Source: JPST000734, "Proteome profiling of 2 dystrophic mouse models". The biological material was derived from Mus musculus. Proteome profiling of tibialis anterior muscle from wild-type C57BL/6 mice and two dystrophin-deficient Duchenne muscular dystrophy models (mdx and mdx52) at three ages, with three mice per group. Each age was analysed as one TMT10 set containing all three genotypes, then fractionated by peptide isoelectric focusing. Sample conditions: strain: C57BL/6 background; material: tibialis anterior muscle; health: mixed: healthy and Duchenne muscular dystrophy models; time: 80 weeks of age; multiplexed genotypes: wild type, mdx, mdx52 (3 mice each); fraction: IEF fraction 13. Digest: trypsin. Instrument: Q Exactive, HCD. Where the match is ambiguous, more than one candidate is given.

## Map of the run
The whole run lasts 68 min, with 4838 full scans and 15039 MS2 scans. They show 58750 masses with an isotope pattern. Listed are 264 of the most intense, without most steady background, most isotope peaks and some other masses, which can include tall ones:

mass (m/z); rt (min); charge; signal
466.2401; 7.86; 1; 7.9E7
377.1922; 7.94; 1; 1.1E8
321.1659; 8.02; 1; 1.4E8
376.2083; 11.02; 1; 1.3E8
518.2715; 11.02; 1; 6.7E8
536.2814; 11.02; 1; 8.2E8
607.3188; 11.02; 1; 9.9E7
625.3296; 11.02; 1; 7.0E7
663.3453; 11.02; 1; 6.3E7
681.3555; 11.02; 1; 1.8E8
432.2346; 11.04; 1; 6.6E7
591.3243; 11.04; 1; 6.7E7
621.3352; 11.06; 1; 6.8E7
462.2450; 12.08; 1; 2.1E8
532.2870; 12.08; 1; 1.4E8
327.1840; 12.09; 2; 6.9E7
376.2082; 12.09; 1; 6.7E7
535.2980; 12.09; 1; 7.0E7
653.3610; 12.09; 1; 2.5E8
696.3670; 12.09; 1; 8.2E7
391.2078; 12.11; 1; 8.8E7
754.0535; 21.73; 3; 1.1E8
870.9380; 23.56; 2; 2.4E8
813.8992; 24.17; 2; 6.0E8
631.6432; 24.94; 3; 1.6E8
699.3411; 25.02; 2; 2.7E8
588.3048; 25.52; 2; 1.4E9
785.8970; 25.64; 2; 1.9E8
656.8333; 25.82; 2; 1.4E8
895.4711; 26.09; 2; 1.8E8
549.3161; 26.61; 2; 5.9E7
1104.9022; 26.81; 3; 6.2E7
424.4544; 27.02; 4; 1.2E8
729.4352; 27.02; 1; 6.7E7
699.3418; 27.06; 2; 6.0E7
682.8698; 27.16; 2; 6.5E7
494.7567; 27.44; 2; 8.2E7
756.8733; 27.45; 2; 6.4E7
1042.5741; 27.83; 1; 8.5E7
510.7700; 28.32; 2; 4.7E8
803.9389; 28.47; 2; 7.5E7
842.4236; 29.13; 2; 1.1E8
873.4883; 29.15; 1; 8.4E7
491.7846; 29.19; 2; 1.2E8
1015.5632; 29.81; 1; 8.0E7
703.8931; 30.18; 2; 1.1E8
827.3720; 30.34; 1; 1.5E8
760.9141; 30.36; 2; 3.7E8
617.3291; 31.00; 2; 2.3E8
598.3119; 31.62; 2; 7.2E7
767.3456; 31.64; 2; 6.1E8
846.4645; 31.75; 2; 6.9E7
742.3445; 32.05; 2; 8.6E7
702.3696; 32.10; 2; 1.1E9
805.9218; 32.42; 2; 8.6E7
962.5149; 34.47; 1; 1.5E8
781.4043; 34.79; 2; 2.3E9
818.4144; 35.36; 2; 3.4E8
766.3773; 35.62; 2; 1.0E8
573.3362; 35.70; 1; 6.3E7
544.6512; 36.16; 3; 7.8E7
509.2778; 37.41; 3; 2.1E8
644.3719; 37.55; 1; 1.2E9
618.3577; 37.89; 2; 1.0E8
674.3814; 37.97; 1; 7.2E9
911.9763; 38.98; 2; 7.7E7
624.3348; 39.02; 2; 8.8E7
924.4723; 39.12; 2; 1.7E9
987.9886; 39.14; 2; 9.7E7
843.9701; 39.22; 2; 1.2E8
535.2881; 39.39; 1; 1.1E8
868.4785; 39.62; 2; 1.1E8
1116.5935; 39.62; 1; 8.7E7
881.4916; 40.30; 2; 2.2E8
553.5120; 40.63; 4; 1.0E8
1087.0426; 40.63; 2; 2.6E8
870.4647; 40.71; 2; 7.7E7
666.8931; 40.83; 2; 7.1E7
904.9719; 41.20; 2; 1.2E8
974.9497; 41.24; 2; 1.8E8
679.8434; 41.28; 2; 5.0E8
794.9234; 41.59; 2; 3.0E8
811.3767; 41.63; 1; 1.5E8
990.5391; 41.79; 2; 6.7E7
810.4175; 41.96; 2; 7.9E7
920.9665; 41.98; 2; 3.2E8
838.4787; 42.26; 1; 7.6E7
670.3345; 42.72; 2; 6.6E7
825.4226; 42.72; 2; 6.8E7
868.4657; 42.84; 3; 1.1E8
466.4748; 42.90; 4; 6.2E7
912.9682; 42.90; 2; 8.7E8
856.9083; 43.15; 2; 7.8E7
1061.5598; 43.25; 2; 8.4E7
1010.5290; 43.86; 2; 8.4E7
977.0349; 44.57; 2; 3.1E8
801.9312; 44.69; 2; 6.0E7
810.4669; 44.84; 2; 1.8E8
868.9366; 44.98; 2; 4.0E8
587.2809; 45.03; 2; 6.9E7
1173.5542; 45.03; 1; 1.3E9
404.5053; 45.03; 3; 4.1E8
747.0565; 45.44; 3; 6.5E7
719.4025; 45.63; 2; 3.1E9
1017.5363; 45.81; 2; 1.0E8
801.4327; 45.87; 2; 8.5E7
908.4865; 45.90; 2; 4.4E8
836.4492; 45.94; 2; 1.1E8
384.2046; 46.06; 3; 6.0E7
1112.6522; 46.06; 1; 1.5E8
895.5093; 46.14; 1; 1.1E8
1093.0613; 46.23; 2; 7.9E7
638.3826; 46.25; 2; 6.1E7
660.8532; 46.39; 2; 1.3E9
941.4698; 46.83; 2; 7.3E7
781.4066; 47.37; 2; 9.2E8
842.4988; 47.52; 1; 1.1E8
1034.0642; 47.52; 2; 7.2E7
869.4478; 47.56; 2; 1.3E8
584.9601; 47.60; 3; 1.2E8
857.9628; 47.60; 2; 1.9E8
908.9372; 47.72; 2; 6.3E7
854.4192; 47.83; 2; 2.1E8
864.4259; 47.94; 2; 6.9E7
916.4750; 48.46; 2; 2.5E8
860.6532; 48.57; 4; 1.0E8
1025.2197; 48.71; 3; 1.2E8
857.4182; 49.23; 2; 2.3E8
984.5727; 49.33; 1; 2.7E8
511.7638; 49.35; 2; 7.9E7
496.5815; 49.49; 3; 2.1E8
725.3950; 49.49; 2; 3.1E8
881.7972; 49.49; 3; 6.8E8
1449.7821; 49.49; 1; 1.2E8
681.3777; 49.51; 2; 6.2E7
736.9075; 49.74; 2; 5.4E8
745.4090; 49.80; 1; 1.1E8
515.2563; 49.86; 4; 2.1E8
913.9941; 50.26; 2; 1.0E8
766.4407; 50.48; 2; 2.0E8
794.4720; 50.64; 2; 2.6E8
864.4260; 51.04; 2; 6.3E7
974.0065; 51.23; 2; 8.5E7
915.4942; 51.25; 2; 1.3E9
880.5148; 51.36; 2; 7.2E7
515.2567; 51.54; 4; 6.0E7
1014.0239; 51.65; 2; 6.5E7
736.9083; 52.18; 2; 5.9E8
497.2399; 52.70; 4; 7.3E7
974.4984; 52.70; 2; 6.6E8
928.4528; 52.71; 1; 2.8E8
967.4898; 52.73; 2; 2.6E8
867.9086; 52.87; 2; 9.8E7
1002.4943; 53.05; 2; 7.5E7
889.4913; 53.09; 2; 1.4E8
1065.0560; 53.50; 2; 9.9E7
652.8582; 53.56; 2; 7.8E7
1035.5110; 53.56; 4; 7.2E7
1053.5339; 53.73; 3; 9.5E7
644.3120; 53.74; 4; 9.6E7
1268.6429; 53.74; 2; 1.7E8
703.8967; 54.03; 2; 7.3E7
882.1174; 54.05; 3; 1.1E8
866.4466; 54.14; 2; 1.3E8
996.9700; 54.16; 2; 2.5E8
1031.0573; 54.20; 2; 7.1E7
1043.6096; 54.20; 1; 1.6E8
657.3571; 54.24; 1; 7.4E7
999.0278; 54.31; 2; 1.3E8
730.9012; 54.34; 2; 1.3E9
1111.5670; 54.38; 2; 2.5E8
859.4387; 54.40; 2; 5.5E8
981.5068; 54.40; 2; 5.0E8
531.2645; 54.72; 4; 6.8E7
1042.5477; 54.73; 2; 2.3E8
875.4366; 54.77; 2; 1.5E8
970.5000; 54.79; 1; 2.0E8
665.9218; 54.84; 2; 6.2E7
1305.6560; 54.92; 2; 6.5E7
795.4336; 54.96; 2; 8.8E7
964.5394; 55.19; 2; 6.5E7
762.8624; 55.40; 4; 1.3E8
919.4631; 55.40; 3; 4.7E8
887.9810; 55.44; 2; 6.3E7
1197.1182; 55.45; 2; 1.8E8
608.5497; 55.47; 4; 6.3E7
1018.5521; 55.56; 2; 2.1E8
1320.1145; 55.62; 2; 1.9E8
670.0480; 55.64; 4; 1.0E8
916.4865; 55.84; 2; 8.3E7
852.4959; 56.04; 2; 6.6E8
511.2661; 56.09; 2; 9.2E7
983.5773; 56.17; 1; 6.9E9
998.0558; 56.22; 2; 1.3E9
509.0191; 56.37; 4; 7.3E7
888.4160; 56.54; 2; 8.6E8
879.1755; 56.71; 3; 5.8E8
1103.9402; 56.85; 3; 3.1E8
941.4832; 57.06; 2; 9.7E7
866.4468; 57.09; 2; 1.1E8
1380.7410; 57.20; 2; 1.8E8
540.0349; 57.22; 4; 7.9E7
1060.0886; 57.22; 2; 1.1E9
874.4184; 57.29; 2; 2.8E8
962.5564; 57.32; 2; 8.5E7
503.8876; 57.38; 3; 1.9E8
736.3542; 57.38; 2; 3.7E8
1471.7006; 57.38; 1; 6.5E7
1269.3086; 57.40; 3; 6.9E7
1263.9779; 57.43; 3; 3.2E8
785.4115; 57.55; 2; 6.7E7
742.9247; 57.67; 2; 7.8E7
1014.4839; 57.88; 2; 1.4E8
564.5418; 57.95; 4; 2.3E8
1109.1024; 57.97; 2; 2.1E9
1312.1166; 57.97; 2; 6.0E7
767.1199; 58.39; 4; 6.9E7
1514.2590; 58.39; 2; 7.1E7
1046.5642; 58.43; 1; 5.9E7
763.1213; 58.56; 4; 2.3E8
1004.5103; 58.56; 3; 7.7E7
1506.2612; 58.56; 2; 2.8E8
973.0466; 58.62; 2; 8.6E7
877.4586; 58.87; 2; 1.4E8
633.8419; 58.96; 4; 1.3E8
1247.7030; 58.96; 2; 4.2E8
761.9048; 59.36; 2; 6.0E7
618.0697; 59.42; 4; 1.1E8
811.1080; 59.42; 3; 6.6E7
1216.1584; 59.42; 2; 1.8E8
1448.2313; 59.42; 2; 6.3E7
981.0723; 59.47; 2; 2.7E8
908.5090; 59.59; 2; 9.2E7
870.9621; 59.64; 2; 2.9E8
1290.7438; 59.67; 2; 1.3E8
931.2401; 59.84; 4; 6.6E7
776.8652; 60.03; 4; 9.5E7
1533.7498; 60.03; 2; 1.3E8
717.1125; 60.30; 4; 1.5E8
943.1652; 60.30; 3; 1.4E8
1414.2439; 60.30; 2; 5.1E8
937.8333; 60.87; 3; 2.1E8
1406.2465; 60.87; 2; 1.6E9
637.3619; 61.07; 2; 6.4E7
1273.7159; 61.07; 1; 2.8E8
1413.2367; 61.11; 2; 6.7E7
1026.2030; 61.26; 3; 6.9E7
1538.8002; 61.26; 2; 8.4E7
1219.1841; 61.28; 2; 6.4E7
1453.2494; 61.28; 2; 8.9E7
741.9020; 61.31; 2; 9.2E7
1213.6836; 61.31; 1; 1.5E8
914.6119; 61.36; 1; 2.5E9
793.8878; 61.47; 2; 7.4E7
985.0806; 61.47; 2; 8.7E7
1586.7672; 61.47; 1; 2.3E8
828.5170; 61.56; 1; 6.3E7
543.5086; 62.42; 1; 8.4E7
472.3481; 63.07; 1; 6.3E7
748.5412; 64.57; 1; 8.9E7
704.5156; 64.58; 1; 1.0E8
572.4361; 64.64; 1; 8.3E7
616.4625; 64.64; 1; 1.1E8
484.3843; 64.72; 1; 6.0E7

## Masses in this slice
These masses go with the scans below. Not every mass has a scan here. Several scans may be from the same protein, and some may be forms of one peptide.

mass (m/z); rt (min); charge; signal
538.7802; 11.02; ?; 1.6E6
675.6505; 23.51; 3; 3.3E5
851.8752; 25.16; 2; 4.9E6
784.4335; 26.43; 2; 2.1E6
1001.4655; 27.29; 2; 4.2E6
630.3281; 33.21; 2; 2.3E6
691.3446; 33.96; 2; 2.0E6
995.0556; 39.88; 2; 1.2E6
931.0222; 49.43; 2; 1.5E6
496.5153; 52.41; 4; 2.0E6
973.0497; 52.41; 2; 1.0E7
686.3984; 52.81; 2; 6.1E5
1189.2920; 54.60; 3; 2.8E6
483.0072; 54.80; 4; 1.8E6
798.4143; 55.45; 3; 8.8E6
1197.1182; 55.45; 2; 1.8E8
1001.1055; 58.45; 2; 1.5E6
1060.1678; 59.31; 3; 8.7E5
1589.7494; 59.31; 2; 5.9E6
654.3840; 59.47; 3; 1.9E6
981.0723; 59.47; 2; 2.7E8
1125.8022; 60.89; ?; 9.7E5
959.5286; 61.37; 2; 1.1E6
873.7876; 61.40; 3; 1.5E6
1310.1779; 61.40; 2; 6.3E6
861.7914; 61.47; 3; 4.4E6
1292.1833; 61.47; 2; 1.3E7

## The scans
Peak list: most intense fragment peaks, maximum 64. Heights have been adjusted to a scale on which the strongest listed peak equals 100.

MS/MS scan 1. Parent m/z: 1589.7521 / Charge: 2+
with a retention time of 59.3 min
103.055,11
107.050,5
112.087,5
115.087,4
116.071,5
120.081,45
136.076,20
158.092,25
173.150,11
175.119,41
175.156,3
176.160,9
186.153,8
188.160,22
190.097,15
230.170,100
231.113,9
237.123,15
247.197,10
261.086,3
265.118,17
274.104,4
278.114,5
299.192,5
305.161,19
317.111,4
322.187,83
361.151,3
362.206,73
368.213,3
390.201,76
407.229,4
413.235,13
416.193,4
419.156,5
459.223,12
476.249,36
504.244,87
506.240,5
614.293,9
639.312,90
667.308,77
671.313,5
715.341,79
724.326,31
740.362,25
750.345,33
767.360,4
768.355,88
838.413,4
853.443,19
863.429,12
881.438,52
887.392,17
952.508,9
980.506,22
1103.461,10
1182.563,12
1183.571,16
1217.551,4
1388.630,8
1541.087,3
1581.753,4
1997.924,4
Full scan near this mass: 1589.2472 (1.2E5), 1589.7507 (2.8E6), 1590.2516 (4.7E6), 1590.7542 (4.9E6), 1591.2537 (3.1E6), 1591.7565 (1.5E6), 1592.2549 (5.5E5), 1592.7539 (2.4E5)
Match: (+229.16)-C(+57.02)NYTIVSDNFFTVTALSEGDTYEFR (high, 99%)
Protein: Titin (Ttn, A2ASS6)
Matched peaks: [(112.087, "immonium R-NH3"), (120.081, "immonium F"), (136.076, "immonium Y"), (158.092, "y1-NH3"), (175.119, "y1"), (230.170, "cleaved tag"), (237.123, "internal YT-CO"), (265.118, "internal YT"), (274.104, "internal SEG"), (278.114, "internal NY"), (305.161, "y2-NH3"), (317.111, "internal SDN"), (322.187, "y2"), (362.206, "a1"), (390.201, "b1"), (476.249, "a2"), (504.244, "b2"), (614.293, "y4"), (639.312, "a3"), (667.308, "b3"), (715.341, "y5"), (740.362, "a4"), (750.345, "b4-H2O"), (768.355, "b4"), (853.443, "a5"), (863.429, "b5-H2O"), (881.438, "b5"), (887.392, "y7"), (952.508, "a6"), (980.506, "b6"), (1103.461, "y9"), (1182.563, "b8"), (1183.571, "b8 iso1"), (1388.630, "y12")]

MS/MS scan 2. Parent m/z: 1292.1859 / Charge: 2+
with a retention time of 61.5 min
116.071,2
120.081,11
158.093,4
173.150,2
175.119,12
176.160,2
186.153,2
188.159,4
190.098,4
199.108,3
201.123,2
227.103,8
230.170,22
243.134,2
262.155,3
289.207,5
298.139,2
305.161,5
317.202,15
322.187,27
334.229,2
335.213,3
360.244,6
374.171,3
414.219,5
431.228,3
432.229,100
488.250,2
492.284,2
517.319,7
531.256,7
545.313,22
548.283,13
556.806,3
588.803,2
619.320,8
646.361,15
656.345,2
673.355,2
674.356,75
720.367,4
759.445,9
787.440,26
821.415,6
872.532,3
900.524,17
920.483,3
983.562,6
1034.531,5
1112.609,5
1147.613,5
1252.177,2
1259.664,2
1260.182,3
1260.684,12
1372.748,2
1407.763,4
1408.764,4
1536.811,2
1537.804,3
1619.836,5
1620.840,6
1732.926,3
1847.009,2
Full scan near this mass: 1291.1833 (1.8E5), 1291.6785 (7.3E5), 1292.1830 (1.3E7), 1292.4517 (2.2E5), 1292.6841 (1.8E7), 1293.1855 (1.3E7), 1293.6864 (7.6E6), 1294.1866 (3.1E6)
Match: (+229.16)-SDIEILM(+15.99)EFLLNVTTAPEFR (high, 99%)
Protein: Cytochrome b-c1 complex subunit 2, mitochondrial (Uqcrc2, Q9DB77)
Matched peaks: [(120.081, "immonium F"), (158.093, "y1-NH3"), (175.119, "y1"), (199.108, "internal PE-CO"), (201.123, "internal VT"), (227.103, "internal PE"), (230.170, "cleaved tag"), (243.134, "internal IE"), (289.207, "a1"), (298.139, "internal APE"), (305.161, "y2-NH3"), (317.202, "b1"), (322.187, "y2"), (374.171, "internal PEF"), (414.219, "b2-H2O"), (432.229, "b2"), (517.319, "a3"), (531.256, "y4-NH3"), (545.313, "b3"), (548.283, "y4"), (619.320, "y5"), (646.361, "a4"), (656.345, "b4-H2O"), (674.356, "b4"), (720.367, "y6"), (759.445, "a5"), (787.440, "b5"), (821.415, "y7"), (872.532, "a6"), (900.524, "b6"), (920.483, "y8"), (983.562, "b7-CH4SO"), (1034.531, "y9"), (1112.609, "b8-CH4SO"), (1147.613, "y10"), (1259.664, "b9-CH4SO"), (1260.182, "p-CH4SO++"), (1260.684, "y11"), (1372.748, "b10-CH4SO"), (1407.763, "y12"), (1408.764, "y12 iso1"), (1536.811, "y13"), (1537.804, "y13 iso1"), (1619.836, "y14-CH4SO"), (1620.840, "y14-CH4SO iso1"), (1732.926, "y15-CH4SO")]

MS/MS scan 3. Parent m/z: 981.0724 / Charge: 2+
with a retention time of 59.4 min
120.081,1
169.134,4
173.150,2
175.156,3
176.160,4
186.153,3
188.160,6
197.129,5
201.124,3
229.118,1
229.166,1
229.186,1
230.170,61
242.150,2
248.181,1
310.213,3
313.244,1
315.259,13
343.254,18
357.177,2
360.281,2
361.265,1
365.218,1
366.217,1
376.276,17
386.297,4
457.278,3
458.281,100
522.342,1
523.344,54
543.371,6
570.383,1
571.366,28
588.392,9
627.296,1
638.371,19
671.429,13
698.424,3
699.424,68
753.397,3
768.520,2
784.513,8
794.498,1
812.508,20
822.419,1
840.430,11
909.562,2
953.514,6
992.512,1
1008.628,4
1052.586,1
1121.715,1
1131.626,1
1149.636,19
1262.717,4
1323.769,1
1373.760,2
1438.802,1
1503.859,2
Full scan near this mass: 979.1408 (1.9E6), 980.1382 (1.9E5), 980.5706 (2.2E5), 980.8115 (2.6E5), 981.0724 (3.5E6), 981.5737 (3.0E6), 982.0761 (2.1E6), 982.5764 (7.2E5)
Match: (+229.16)-LDIQLPVISDDFK(+229.16) (high, 99%)
Protein: Tripartite motif-containing protein 72 (Trim72, Q1XH17)
Matched peaks: [(120.081, "immonium F"), (169.134, "internal PV-CO"), (197.129, "internal PV"), (201.124, "internal IS"), (229.118, "internal DI"), (230.170, "cleaved tag"), (242.150, "internal IQ"), (310.213, "internal LPV"), (315.259, "a1"), (343.254, "b1"), (357.177, "internal DIQ"), (376.276, "y1"), (458.281, "b2"), (523.344, "y2"), (543.371, "a3"), (571.366, "b3"), (627.296, "internal PVISDD"), (638.371, "y3"), (671.429, "a4"), (699.424, "b4"), (753.397, "y4"), (784.513, "a5"), (794.498, "b5-H2O"), (812.508, "b5"), (822.419, "y5-H2O"), (840.430, "y5"), (909.562, "b6"), (953.514, "y6"), (1008.628, "b7"), (1052.586, "y7"), (1121.715, "b8"), (1131.626, "y8-H2O"), (1149.636, "y8"), (1262.717, "y9"), (1323.769, "b10"), (1373.760, "y10-NH3"), (1438.802, "b11"), (1503.859, "y11")]

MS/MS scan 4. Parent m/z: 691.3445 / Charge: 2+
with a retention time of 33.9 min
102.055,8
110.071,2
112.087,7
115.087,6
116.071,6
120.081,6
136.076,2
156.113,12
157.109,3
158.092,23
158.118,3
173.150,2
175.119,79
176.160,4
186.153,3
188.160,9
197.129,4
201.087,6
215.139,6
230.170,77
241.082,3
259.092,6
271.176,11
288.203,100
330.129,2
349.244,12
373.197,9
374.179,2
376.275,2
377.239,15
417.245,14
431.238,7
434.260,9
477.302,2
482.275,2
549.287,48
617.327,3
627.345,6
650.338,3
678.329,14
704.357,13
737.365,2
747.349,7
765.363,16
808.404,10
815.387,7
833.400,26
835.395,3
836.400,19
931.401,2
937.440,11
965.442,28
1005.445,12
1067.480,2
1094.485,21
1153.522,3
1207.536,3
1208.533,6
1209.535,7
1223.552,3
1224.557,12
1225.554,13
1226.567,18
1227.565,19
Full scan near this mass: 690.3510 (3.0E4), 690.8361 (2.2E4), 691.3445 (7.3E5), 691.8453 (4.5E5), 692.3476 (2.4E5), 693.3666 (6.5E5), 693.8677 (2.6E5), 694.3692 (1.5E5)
Match: (+229.16)-FGDESAEEIR (high, 99%)
Protein: Protein odr-4 homolog (Odr4, Q4PJX1)
Matched peaks: [(102.055, "immonium E"), (112.087, "immonium R-NH3"), (120.081, "immonium F"), (157.109, "y1-H2O"), (158.092, "y1-NH3"), (175.119, "y1"), (201.087, "internal AE"), (230.170, "cleaved tag"), (241.082, "internal EE-H2O"), (259.092, "internal EE"), (271.176, "y2-NH3"), (288.203, "y2"), (330.129, "internal AEE"), (349.244, "a1"), (377.239, "b1"), (417.245, "y3"), (434.260, "b2"), (549.287, "b3"), (617.327, "y5"), (650.338, "a4"), (678.329, "b4"), (704.357, "y6"), (737.365, "a5"), (747.349, "b5-H2O"), (765.363, "b5"), (808.404, "a6"), (815.387, "y7-H2O"), (833.400, "y7"), (836.400, "b6"), (931.401, "y8-NH3"), (965.442, "b7"), (1005.445, "y9"), (1094.485, "b8")]

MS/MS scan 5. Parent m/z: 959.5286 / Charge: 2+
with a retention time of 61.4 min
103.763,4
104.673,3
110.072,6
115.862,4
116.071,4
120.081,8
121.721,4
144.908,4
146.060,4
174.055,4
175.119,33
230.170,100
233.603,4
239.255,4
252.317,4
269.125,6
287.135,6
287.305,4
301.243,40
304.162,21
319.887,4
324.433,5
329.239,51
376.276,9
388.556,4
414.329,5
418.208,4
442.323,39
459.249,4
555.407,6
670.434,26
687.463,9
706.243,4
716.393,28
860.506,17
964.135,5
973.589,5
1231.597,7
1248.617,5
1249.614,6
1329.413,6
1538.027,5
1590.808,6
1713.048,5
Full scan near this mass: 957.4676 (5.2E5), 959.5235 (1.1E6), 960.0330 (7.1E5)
Match: (+229.16)-VLLDW(+3.99)INDVLAEER (fairly high, 90%)
Protein: Beta-parvin (Parvb, Q9ES46)
Matched peaks: [(175.119, "y1"), (230.170, "cleaved tag"), (287.135, "y2-NH3"), (301.243, "a1"), (304.162, "y2"), (329.239, "b1"), (414.329, "a2"), (418.208, "internal W(+3.99)IN"), (442.323, "b2"), (555.407, "b3"), (670.434, "b4"), (716.393, "y6"), (860.506, "b5"), (973.589, "b6"), (1231.597, "y10-NH3"), (1248.617, "y10"), (1249.614, "y10 iso1")]

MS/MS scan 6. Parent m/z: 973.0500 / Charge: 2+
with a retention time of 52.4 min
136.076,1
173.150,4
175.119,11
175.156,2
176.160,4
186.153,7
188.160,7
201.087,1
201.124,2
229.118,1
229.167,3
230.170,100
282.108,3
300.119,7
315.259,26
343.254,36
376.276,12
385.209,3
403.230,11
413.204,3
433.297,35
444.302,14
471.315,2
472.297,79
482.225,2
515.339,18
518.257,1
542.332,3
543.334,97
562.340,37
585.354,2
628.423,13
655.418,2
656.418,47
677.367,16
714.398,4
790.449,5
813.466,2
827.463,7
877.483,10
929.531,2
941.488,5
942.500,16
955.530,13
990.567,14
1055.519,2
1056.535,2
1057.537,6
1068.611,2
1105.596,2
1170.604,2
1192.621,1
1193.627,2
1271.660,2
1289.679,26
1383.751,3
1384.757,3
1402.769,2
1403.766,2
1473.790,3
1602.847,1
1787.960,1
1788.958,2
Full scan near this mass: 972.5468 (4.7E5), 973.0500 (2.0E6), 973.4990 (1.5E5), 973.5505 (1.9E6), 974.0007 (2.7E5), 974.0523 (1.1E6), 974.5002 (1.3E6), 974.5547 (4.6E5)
Match: (+229.16)-IEALPSDISIDEGK(+229.16) (high, 99%)
Protein: Titin (Ttn, A2ASS6)
Matched peaks: [(201.087, "internal EA"), (201.124, "internal IS"), (229.118, "internal DI"), (230.170, "cleaved tag"), (282.108, "internal PSD-H2O"), (300.119, "internal PSD"), (315.259, "a1"), (343.254, "b1"), (376.276, "y1"), (413.204, "internal LPSD"), (433.297, "y2"), (444.302, "a2"), (472.297, "b2"), (515.339, "a3"), (543.334, "b3"), (562.340, "y3"), (628.423, "a4"), (656.418, "b4"), (677.367, "y4"), (790.449, "y5"), (877.483, "y6"), (955.530, "b7"), (990.567, "y7"), (1068.611, "b8"), (1105.596, "y8"), (1192.621, "y9"), (1271.660, "y10-H2O"), (1289.679, "y10"), (1383.751, "b11"), (1384.757, "y11-H2O"), (1402.769, "y11"), (1403.766, "y11 iso1"), (1473.790, "y12"), (1602.847, "y13")]

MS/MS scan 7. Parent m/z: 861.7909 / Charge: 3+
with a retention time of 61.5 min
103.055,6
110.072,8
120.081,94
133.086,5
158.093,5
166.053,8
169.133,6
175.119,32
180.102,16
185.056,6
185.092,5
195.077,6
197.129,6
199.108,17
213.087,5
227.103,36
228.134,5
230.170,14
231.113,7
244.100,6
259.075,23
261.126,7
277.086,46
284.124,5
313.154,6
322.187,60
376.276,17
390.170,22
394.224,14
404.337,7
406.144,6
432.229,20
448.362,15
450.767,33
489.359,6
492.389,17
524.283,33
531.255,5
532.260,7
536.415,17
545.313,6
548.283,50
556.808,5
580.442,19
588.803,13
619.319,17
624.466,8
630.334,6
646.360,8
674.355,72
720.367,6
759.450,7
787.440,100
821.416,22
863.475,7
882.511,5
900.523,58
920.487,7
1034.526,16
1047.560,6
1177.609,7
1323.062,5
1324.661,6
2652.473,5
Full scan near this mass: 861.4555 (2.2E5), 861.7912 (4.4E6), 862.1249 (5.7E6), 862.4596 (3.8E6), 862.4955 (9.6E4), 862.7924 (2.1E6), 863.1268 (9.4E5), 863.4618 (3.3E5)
The same neutral mass as scan 2, in a different charge state and at about the same time. Shared peaks include that scan's y1, y2, y4, y5, y6, y7, y8 and y9.
Match: (+229.16)-SDIEILM(+15.99)EFLLNVTTAPEFR (high, 99%)
Protein: Cytochrome b-c1 complex subunit 2, mitochondrial (Uqcrc2, Q9DB77)
Matched peaks: [(120.081, "immonium F"), (158.093, "y1-NH3"), (175.119, "y1"), (199.108, "internal PE-CO"), (227.103, "internal PE"), (228.134, "internal LN"), (230.170, "cleaved tag"), (259.075, "internal M(+15.99)E-H2O"), (261.126, "internal LM(+15.99)"), (277.086, "internal M(+15.99)E"), (322.187, "y2"), (390.170, "internal LM(+15.99)E"), (432.229, "b2"), (531.255, "y4-NH3"), (545.313, "b3"), (548.283, "y4"), (619.319, "y5"), (646.360, "a4"), (674.355, "b4"), (720.367, "y6"), (759.450, "a5"), (787.440, "b5"), (821.416, "y7"), (882.511, "b6-H2O"), (900.523, "b6"), (920.487, "y8"), (1034.526, "y9"), (1047.560, "b7")]

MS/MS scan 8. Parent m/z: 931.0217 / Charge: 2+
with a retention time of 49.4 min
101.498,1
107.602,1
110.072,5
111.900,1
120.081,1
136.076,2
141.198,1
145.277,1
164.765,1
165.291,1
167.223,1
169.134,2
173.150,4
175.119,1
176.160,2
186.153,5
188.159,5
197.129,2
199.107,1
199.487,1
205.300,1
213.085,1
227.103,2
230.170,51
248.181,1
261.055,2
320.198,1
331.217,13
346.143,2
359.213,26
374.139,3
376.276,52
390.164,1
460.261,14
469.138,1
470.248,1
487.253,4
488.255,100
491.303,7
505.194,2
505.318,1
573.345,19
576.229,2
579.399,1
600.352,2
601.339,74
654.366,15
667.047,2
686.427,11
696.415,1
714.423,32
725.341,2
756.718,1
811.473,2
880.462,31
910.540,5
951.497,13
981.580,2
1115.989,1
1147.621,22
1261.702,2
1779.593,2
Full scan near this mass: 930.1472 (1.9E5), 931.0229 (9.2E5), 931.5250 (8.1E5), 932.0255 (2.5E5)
Match: (+229.16)-EEIIPVAPEYDK(+229.16) (high, 99%)
Protein: Medium-chain specific acyl-CoA dehydrogenase, mitochondrial (Acadm, P45952)
Matched peaks: [(136.076, "immonium Y"), (169.134, "internal PV-CO"), (197.129, "internal PV"), (199.107, "internal PE-CO"), (227.103, "internal PE"), (230.170, "cleaved tag"), (331.217, "a1"), (359.213, "b1"), (376.276, "y1"), (390.164, "internal PEY"), (460.261, "a2"), (470.248, "b2-H2O"), (488.255, "b2"), (491.303, "y2"), (505.194, "internal PEYD"), (573.345, "a3"), (601.339, "b3"), (654.366, "y3"), (686.427, "a4"), (696.415, "b4-H2O"), (714.423, "b4"), (811.473, "b5"), (880.462, "y5"), (910.540, "b6"), (951.497, "y6"), (981.580, "b7"), (1147.621, "y8")]

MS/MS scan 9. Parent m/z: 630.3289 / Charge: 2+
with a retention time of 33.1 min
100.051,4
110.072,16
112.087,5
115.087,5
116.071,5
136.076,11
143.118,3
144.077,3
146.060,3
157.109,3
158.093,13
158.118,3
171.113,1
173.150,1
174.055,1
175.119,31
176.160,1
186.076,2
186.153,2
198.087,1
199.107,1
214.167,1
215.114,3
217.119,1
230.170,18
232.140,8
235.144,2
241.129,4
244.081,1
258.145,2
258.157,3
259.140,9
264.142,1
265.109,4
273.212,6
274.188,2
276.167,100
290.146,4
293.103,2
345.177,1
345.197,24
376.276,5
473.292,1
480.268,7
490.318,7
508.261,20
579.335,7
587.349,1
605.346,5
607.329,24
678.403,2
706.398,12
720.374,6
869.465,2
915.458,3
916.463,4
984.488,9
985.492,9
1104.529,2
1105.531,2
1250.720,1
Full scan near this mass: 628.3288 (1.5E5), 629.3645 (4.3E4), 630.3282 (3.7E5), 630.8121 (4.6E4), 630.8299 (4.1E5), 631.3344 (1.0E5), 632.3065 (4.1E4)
Match: (+229.16)-DYVVYDTR (high, 99%)
Protein: Titin (Ttn, A2ASS6)
Matched peaks: [(112.087, "immonium R-NH3"), (136.076, "immonium Y"), (157.109, "y1-H2O"), (158.093, "y1-NH3"), (175.119, "y1"), (230.170, "cleaved tag"), (258.157, "y2-H2O"), (259.140, "y2-NH3"), (276.167, "y2"), (345.197, "b1"), (480.268, "a2"), (508.261, "b2"), (579.335, "a3"), (607.329, "b3"), (678.403, "a4"), (706.398, "b4"), (869.465, "b5"), (915.458, "y7"), (916.463, "y7 iso1"), (984.488, "b6"), (985.492, "b6 iso1")]

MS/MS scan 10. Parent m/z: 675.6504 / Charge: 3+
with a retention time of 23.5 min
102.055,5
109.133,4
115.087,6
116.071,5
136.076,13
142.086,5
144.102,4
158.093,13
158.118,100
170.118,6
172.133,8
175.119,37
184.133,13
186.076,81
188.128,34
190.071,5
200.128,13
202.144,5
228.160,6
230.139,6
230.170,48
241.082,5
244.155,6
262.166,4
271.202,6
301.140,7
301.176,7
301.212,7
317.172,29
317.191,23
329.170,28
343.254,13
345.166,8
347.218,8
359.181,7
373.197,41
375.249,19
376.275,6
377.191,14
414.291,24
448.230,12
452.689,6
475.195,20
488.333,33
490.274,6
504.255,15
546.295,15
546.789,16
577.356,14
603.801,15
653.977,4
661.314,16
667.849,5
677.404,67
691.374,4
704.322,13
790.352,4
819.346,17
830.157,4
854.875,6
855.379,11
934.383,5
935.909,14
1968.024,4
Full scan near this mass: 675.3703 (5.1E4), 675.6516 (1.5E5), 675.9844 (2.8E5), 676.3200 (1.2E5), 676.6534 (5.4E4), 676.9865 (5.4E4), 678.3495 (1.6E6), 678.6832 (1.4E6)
Match: (+229.16)-IAYQRN(+0.98)DDDEEEAAR (medium, 75%); or (+229.16)-IAYQ(+0.98)RNDDDEEEAAR (very low, 25%)
Protein: Caldesmon 1 (Cald1, E9QA15)
Matched peaks (first sequence): [(102.055, "immonium E"), (136.076, "immonium Y"), (158.093, "y1-NH3"), (175.119, "y1"), (230.170, "cleaved tag"), (317.191, "y3"), (343.254, "b1"), (414.291, "b2"), (448.230, "internal YQR"), (577.356, "b3"), (603.801, "b8++"), (661.314, "b9++"), (704.322, "y6"), (790.352, "b11++"), (819.346, "y7"), (854.875, "b12++"), (855.379, "b12++ iso1"), (934.383, "y8")]

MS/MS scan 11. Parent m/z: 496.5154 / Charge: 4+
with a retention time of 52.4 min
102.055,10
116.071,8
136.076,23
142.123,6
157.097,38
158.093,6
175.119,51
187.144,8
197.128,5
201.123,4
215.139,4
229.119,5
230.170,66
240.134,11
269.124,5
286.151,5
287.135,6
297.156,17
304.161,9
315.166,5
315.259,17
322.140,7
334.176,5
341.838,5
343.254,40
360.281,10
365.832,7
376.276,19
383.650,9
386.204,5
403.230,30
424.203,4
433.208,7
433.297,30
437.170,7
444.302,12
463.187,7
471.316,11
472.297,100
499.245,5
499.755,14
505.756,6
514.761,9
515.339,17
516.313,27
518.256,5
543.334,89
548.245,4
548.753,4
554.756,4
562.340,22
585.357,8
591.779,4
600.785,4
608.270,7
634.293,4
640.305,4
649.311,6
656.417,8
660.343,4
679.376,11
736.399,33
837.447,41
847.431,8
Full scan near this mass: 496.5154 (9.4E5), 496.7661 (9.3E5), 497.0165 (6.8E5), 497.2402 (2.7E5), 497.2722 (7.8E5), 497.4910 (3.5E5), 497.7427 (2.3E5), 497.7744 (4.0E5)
Against scan 6, this peptide measures about 37.95 Da heavier. Recurring here: that scan's b1, b2, b3, b4, y1, y2 and y3.
Match: (+229.16)-IEALPSDISIDEGK(+229.16) with a calcium ion in place of two protons (+37.947 Da); the site is not settled (fairly high, 90%)
Protein: Titin (Ttn, A2ASS6)
Matched peaks: [(102.055, "immonium E"), (230.170, "cleaved tag"), (315.259, "a1"), (343.254, "b1"), (376.276, "y1"), (433.297, "y2"), (444.302, "a2"), (472.297, "b2"), (505.756, "y7-H2O++"), (514.761, "y7++"), (515.339, "a3"), (543.334, "b3"), (562.340, "y3"), (656.417, "b4")]

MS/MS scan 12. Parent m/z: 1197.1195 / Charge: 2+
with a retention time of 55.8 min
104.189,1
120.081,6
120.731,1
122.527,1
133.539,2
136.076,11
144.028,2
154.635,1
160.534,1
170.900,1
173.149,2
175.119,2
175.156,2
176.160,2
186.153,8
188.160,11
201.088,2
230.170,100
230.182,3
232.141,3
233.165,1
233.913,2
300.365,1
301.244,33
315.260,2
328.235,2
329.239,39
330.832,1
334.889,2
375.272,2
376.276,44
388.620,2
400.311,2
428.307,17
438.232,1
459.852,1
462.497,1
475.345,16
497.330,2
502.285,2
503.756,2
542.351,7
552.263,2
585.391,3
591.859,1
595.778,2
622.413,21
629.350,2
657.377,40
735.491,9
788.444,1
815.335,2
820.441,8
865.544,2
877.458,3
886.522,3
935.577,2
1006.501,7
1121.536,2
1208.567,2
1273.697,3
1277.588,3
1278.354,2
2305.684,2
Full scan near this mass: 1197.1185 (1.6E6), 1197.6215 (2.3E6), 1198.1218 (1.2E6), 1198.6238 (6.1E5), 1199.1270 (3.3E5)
Match: (+229.16)-VVNDYGEDSSYAELFVK(+229.16) (high, 99%)
Protein: Titin (Ttn, A2ASS6)
Matched peaks: [(120.081, "immonium F"), (136.076, "immonium Y"), (201.088, "internal AE"), (230.170, "cleaved tag"), (301.244, "a1"), (329.239, "b1"), (376.276, "y1"), (400.311, "a2"), (428.307, "b2"), (475.345, "y2"), (542.351, "b3"), (622.413, "y3"), (657.377, "b4"), (735.491, "y4"), (820.441, "b5"), (877.458, "b6"), (935.577, "y6"), (1006.501, "b7"), (1121.536, "b8"), (1208.567, "b9"), (1277.588, "b10-H2O")]

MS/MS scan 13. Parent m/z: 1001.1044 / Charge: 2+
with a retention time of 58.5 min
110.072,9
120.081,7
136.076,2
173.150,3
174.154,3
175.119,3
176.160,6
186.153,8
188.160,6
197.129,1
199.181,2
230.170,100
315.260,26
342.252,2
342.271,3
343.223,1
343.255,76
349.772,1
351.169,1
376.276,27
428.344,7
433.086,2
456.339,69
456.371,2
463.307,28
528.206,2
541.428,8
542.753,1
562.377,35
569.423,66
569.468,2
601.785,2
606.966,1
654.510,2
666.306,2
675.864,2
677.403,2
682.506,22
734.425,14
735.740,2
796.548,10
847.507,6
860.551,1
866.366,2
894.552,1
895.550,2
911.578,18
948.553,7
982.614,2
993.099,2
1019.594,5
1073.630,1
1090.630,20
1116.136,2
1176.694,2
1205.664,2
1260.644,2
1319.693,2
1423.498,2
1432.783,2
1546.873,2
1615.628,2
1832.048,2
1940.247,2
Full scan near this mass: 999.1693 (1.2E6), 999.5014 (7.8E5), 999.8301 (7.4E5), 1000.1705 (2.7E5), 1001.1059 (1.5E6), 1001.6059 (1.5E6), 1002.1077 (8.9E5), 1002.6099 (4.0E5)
Match: (+229.16)-LLLINN(+0.98)AATLGDVSK(+229.16) (high, 99%)
Protein: Sepiapterin reductase (Spr, Q64105)
Matched peaks: [(230.170, "cleaved tag"), (315.260, "a1"), (343.255, "b1"), (376.276, "y1"), (428.344, "a2"), (456.339, "b2"), (463.307, "y2"), (541.428, "a3"), (562.377, "y3"), (569.423, "b3"), (654.510, "a4"), (677.403, "y4"), (682.506, "b4"), (734.425, "y5"), (796.548, "b5"), (847.507, "y6"), (894.552, "b6-NH3"), (911.578, "b6"), (948.553, "y7"), (982.614, "b7"), (1019.594, "y8"), (1090.630, "y9"), (1205.664, "y10"), (1319.693, "y11"), (1432.783, "y12")]

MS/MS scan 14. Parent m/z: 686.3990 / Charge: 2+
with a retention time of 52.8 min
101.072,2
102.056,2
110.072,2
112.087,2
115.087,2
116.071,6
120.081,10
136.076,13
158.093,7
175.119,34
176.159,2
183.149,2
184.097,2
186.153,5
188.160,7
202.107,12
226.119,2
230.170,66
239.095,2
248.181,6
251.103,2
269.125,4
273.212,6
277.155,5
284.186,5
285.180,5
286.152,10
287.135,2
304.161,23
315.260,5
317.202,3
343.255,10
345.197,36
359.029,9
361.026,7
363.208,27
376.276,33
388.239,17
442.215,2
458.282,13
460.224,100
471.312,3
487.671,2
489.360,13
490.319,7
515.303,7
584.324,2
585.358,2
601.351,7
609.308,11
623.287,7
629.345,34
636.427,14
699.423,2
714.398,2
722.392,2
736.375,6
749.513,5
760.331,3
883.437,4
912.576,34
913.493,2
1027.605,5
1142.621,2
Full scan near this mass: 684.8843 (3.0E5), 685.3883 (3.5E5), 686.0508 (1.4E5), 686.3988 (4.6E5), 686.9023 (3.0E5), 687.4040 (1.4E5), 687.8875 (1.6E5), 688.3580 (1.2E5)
Match: (+229.16)-DN(+0.98)YLFLK(+229.16) (high, 99%)
Protein: Protein-arginine deiminase type-2 (Padi2, Q08642)
Matched peaks: [(120.081, "immonium F"), (136.076, "immonium Y"), (230.170, "cleaved tag"), (277.155, "internal YL"), (317.202, "a1"), (345.197, "b1"), (376.276, "y1"), (442.215, "b2-H2O"), (460.224, "b2"), (489.360, "y2"), (623.287, "b3"), (636.427, "y3"), (736.375, "b4"), (749.513, "y4"), (883.437, "b5"), (912.576, "y5"), (1027.605, "y6")]

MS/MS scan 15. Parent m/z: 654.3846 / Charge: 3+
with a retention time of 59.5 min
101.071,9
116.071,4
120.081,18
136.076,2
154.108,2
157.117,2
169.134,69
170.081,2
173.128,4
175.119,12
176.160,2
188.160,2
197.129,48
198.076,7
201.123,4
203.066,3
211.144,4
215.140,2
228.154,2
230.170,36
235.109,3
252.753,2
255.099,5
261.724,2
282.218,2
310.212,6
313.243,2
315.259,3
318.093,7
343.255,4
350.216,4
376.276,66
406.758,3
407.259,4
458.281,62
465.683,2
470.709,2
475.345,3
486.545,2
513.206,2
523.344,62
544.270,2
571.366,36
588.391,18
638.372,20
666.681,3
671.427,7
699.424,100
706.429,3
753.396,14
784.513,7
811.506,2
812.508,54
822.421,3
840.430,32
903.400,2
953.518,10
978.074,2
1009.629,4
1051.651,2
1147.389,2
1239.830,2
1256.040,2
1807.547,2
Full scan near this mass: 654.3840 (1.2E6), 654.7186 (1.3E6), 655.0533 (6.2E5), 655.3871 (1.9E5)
Same neutral mass as scan 3, in a different charge state and at about the same time. The peaks in common include scan 3's b4, b5, y1, y2, y3, y4, y5 and y6.
Match: (+229.16)-LDIQLPVISDDFK(+229.16) (high, 99%)
Protein: Tripartite motif-containing protein 72 (Trim72, Q1XH17)
Matched peaks: [(101.071, "immonium Q"), (120.081, "immonium F"), (169.134, "internal PV-CO"), (173.128, "internal IS-CO"), (197.129, "internal PV"), (201.123, "internal IS"), (203.066, "internal SD"), (211.144, "internal LP"), (230.170, "cleaved tag"), (310.212, "internal LPV"), (315.259, "a1"), (318.093, "internal SDD"), (343.255, "b1"), (376.276, "y1"), (458.281, "b2"), (523.344, "y2"), (571.366, "b3"), (638.372, "y3"), (671.427, "a4"), (699.424, "b4"), (753.396, "y4"), (784.513, "a5"), (812.508, "b5"), (822.421, "y5-H2O"), (840.430, "y5"), (953.518, "y6")]

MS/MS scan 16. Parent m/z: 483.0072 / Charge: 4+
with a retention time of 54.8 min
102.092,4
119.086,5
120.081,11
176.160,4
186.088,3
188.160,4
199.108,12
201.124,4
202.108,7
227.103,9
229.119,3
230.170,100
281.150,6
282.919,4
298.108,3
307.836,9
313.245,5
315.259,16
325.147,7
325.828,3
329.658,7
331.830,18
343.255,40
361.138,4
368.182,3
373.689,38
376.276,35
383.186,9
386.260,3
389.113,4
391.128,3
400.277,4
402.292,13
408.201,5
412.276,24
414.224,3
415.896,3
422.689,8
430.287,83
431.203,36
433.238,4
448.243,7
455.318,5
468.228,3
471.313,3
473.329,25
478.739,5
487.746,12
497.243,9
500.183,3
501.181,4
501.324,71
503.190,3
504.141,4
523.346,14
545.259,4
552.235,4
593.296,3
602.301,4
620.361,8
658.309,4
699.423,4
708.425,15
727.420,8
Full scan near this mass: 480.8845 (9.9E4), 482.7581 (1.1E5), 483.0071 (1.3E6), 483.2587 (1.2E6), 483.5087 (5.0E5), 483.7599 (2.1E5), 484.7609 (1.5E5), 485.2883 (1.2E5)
Match: (+229.16)-LSAPELDIDANFK(+229.16) with a calcium ion in place of two protons (+37.947 Da) (unlocalised) (fairly high, 90%)
Protein: Titin (Ttn, A2ASS6)
Matched peaks: [(120.081, "immonium F"), (186.088, "internal AN"), (199.108, "internal PE-CO"), (201.124, "internal LD-CO"), (227.103, "internal PE"), (229.119, "internal LD"), (230.170, "cleaved tag"), (315.259, "a1"), (343.255, "b1"), (376.276, "y1"), (402.292, "a2"), (412.276, "b2-H2O"), (422.689, "y5-NH3++"), (430.287, "b2"), (431.203, "y5++"), (473.329, "a3"), (478.739, "y6-H2O++"), (487.746, "y6++"), (501.324, "b3"), (523.346, "y2"), (545.259, "y7++"), (620.361, "y3-NH3"), (699.423, "a5"), (708.425, "y4"), (727.420, "b5")]

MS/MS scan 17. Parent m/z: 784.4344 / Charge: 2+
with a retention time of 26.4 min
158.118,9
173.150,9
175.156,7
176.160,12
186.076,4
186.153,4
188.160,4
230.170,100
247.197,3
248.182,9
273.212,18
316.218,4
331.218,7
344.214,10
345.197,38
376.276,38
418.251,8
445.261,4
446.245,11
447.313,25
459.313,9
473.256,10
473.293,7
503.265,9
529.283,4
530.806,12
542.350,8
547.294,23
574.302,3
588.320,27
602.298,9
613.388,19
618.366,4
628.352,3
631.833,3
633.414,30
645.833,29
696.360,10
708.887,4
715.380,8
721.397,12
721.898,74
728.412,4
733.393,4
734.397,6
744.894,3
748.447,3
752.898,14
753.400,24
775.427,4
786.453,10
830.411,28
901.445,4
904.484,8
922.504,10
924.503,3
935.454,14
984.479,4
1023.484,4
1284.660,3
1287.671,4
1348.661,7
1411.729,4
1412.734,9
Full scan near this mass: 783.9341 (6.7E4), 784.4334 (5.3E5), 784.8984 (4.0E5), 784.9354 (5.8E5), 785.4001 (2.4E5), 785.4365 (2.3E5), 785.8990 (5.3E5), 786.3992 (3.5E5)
Match: (+229.16)-DTTVSSDSVAK(+229.16) (high, 99%)
Protein: Titin (Ttn, A2ASS6)
Matched peaks: [(230.170, "cleaved tag"), (345.197, "b1"), (376.276, "y1"), (418.251, "a2"), (446.245, "b2"), (447.313, "y2"), (529.283, "b3-H2O"), (547.294, "b3"), (628.352, "b4-H2O"), (633.414, "y4"), (715.380, "b5-H2O"), (733.393, "b5"), (748.447, "y5"), (775.427, "p-H2O++"), (922.504, "y7"), (935.454, "b7")]

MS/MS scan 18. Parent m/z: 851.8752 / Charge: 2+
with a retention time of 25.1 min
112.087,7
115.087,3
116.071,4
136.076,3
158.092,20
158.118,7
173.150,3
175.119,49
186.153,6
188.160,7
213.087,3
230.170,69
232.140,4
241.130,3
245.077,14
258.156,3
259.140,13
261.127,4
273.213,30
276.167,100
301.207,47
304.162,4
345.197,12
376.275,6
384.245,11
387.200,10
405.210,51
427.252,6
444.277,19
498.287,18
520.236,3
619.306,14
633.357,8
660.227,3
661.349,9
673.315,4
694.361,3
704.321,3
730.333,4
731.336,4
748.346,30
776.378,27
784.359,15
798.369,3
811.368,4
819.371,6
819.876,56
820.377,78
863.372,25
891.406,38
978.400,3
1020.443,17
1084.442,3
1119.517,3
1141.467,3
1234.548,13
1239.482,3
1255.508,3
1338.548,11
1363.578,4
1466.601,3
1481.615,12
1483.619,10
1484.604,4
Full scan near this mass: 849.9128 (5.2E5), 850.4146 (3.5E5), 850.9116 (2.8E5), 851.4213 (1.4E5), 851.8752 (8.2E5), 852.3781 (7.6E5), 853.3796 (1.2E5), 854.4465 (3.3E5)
Match: (+229.16)-AM(+15.99)NYDDEVDETR (high, 99%)
Protein: Titin (Ttn, A2ASS6)
Matched peaks: [(112.087, "immonium R-NH3"), (136.076, "immonium Y"), (158.092, "y1-NH3"), (175.119, "y1"), (230.170, "cleaved tag"), (245.077, "internal DE"), (258.156, "y2-H2O"), (259.140, "y2-NH3"), (273.213, "a1"), (276.167, "y2"), (301.207, "b1"), (384.245, "b2-CH4SO"), (387.200, "y3-H2O"), (405.210, "y3"), (498.287, "b3-CH4SO"), (520.236, "y4"), (619.306, "y5"), (661.349, "b4-CH4SO"), (730.333, "y6-H2O"), (748.346, "y6"), (776.378, "b5-CH4SO"), (819.876, "p-CH4SO++"), (820.377, "p-CH4SO++ iso1"), (863.372, "y7"), (891.406, "b6-CH4SO"), (978.400, "y8"), (1020.443, "b7-CH4SO"), (1084.442, "b7"), (1119.517, "b8-CH4SO"), (1141.467, "y9"), (1234.548, "b9-CH4SO"), (1255.508, "y10"), (1338.548, "y11-CH4SO"), (1363.578, "b10-CH4SO")]

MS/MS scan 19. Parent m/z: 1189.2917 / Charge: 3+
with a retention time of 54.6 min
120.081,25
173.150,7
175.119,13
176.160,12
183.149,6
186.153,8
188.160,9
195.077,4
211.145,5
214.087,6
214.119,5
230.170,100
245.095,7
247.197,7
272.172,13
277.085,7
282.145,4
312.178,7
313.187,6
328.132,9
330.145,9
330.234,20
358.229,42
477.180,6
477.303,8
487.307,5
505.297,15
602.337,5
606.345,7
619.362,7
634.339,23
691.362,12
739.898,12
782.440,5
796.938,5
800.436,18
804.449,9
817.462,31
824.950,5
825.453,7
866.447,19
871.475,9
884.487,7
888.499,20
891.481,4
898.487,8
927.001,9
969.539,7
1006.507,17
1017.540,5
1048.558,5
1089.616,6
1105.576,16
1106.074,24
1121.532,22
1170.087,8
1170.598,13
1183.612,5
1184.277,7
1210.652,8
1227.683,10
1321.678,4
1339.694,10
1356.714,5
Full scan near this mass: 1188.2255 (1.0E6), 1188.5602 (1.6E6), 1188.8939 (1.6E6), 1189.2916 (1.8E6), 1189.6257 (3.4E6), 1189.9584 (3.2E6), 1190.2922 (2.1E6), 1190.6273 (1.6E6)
Match: (+229.16)-QFEGLSDDK(+229.16)LGFGLEDEPLEAPTK(+229.16)EN (high, 99%)
Protein: Erlin-2 (Erlin2, Q8BFZ9)
Matched peaks: [(120.081, "immonium F"), (183.149, "internal PL-CO"), (211.145, "internal PL"), (230.170, "cleaved tag"), (330.234, "a1"), (358.229, "b1"), (477.303, "a2"), (487.307, "internal K(+229.16)E"), (505.297, "b2"), (602.337, "y3-NH3"), (606.345, "a3"), (619.362, "y3"), (634.339, "b3"), (691.362, "b4"), (739.898, "b9++"), (800.436, "y5-NH3"), (804.449, "b5"), (817.462, "y5"), (824.950, "b11++"), (825.453, "b11++ iso1"), (871.475, "y6-NH3"), (888.499, "y6"), (891.481, "b6"), (898.487, "b12++"), (927.001, "b13++"), (1006.507, "b7"), (1017.540, "y7"), (1105.576, "b16++"), (1106.074, "b16++ iso1"), (1121.532, "b8"), (1170.087, "b17++"), (1170.598, "b17++ iso1"), (1183.612, "p-NH3+++"), (1210.652, "y9-NH3"), (1227.683, "y9"), (1339.694, "b20++"), (1356.714, "y10")]

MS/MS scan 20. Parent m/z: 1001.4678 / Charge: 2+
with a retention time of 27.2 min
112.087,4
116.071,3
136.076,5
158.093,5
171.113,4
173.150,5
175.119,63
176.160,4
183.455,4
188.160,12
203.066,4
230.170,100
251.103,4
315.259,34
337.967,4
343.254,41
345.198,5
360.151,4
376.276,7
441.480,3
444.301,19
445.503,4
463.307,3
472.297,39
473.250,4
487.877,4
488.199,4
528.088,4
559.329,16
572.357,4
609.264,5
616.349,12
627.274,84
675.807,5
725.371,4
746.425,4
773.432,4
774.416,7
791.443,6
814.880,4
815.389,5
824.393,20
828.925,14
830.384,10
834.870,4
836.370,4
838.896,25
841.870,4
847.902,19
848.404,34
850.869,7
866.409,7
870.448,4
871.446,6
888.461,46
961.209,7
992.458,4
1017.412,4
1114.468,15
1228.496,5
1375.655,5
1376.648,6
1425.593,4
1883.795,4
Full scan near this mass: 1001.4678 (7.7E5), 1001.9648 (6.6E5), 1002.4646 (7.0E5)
Match: (+229.16)-LESGGTNPTSSDSYSDR (high, 99%)
Protein: Protein phosphatase 1 regulatory subunit 12B (Ppp1r12b, Q8BG95)
Matched peaks: [(112.087, "immonium R-NH3"), (136.076, "immonium Y"), (158.093, "y1-NH3"), (175.119, "y1"), (203.066, "internal SD"), (230.170, "cleaved tag"), (251.103, "internal SY"), (315.259, "a1"), (343.254, "b1"), (360.151, "y3-NH3"), (444.301, "a2"), (472.297, "b2"), (488.199, "internal PTSSD"), (559.329, "b3"), (609.264, "y5-H2O"), (616.349, "b4"), (627.274, "y5"), (746.425, "a6"), (774.416, "b6"), (870.448, "b7-H2O"), (888.461, "b7"), (992.458, "p-H2O++"), (1017.412, "y9"), (1114.468, "y10"), (1375.655, "b12"), (1376.648, "b12 iso1"), (1425.593, "y14-H2O")]

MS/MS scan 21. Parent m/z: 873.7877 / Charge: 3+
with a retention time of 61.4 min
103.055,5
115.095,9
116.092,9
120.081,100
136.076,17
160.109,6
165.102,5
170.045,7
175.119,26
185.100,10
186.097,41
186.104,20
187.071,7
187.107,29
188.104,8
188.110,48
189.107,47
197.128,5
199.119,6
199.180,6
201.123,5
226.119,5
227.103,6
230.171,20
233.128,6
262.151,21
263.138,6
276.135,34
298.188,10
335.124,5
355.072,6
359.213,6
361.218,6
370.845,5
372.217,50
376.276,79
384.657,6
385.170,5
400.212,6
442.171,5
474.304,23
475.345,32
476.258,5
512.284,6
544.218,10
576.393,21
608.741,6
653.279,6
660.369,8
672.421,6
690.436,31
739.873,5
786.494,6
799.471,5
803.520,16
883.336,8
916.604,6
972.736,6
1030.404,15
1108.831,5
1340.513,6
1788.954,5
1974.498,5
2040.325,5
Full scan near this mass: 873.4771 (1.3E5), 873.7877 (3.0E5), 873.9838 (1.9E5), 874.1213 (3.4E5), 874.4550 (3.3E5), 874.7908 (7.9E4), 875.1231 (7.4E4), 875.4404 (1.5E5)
Match: (+229.16)-M(+15.99)EM(+15.99)DDFGEVFQIILNTVK(+229.16) (high, 99%)
Protein: Protein diaphanous homolog 1 (Diaph1, O08808)
Matched peaks: [(120.081, "immonium F"), (230.171, "cleaved tag"), (376.276, "y1"), (475.345, "y2"), (576.393, "y3"), (653.279, "b3"), (672.421, "y4-H2O"), (690.436, "y4"), (786.494, "y5-NH3"), (803.520, "y5"), (883.336, "b5"), (916.604, "y6"), (1030.404, "b6")]

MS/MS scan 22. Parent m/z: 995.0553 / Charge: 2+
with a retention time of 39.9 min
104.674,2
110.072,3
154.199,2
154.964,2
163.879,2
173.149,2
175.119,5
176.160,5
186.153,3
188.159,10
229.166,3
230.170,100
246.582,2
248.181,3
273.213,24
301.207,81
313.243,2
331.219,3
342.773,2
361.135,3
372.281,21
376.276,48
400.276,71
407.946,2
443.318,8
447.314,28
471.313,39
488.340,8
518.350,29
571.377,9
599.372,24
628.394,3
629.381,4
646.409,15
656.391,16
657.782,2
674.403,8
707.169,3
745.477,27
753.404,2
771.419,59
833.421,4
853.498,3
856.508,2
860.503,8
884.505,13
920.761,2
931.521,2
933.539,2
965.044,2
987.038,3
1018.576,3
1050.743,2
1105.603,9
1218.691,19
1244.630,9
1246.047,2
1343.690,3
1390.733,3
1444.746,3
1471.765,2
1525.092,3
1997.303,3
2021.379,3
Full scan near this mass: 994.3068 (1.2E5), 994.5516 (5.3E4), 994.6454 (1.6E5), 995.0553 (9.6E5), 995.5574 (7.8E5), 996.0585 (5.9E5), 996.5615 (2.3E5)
Match: (+229.16)-AVAQGN(+0.98)LSSADVQAAK(+229.16) (high, 99%)
Protein: Cytochrome b-c1 complex subunit 2, mitochondrial (Uqcrc2, Q9DB77)
Matched peaks: [(230.170, "cleaved tag"), (273.213, "a1"), (301.207, "b1"), (361.135, "internal SSAD"), (372.281, "a2"), (376.276, "y1"), (400.276, "b2"), (443.318, "a3"), (447.314, "y2"), (471.313, "b3"), (518.350, "y3"), (571.377, "a4"), (599.372, "b4"), (628.394, "y4-H2O"), (629.381, "y4-NH3"), (646.409, "y4"), (656.391, "b5"), (745.477, "y5"), (753.404, "b6-H2O"), (771.419, "b6"), (856.508, "a7"), (860.503, "y6"), (884.505, "b7"), (1018.576, "y8"), (1105.603, "y9"), (1218.691, "y10"), (1244.630, "b11"), (1343.690, "b12"), (1390.733, "y12"), (1471.765, "b13")]

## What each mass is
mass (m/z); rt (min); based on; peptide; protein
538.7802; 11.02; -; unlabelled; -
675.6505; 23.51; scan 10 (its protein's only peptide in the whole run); (+229.16)-IAYQRN(+0.98)DDDEEEAAR (site uncertain); Cald1 (rests on one peptide)
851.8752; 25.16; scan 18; (+229.16)-AM(+15.99)NYDDEVDETR; Ttn
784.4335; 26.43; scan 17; (+229.16)-DTTVSSDSVAK(+229.16); Ttn
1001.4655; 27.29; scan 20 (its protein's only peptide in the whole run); (+229.16)-LESGGTNPTSSDSYSDR; Ppp1r12b (rests on one peptide)
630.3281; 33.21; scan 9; (+229.16)-DYVVYDTR; Ttn
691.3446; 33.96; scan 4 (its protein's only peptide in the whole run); (+229.16)-FGDESAEEIR; Odr4 (rests on one peptide)
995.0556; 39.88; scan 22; (+229.16)-AVAQGN(+0.98)LSSADVQAAK(+229.16); Uqcrc2
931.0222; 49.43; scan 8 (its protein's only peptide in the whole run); (+229.16)-EEIIPVAPEYDK(+229.16); Acadm (rests on one peptide)
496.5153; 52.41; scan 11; (+229.16)-IEALPSDISIDEGK(+229.16) with a calcium ion in place of two protons (+37.947 Da); the site is not settled; Ttn
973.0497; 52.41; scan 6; (+229.16)-IEALPSDISIDEGK(+229.16); Ttn
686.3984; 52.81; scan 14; (+229.16)-DN(+0.98)YLFLK(+229.16); Padi2
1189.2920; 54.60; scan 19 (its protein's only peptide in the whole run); (+229.16)-QFEGLSDDK(+229.16)LGFGLEDEPLEAPTK(+229.16)EN; Erlin2 (rests on one peptide)
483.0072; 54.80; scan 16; (+229.16)-LSAPELDIDANFK(+229.16) with a calcium ion in place of two protons (+37.947 Da) (unlocalised); Ttn
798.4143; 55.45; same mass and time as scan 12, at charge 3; (+229.16)-VVNDYGEDSSYAELFVK(+229.16); Ttn
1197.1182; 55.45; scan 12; (+229.16)-VVNDYGEDSSYAELFVK(+229.16); Ttn
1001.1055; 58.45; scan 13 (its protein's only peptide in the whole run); (+229.16)-LLLINN(+0.98)AATLGDVSK(+229.16); Spr (rests on one peptide)
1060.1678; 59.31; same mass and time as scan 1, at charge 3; (+229.16)-C(+57.02)NYTIVSDNFFTVTALSEGDTYEFR; Ttn
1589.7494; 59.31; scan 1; (+229.16)-C(+57.02)NYTIVSDNFFTVTALSEGDTYEFR; Ttn
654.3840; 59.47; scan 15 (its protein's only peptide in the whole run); (+229.16)-LDIQLPVISDDFK(+229.16); Trim72 (rests on one peptide)
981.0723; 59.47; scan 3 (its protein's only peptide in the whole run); (+229.16)-LDIQLPVISDDFK(+229.16); Trim72 (rests on one peptide)
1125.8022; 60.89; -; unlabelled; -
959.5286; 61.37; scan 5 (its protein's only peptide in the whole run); (+229.16)-VLLDW(+3.99)INDVLAEER; Parvb (rests on one peptide)
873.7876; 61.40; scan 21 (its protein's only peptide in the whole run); (+229.16)-M(+15.99)EM(+15.99)DDFGEVFQIILNTVK(+229.16); Diaph1 (rests on one peptide)
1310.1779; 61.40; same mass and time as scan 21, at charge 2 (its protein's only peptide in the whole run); (+229.16)-M(+15.99)EM(+15.99)DDFGEVFQIILNTVK(+229.16); Diaph1 (rests on one peptide)
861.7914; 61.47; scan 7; (+229.16)-SDIEILM(+15.99)EFLLNVTTAPEFR; Uqcrc2
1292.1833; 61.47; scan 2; (+229.16)-SDIEILM(+15.99)EFLLNVTTAPEFR; Uqcrc2

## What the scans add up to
- Scans 1, 6, 9, 11, 12, 16, 17 and 18: 7 peptides of Titin (Ttn, A2ASS6). These scans cover residues 30141-30153, 30780-30804, 31081-31088, 33010-33021, 33432-33448, 34649-34659 and 35120-35133 of its 35213 residues.
- Scans 2, 7 and 22: 2 peptides of Cytochrome b-c1 complex subunit 2, mitochondrial (Uqcrc2, Q9DB77). These scans cover residues 128-147 and 360-375 of its 453 residues.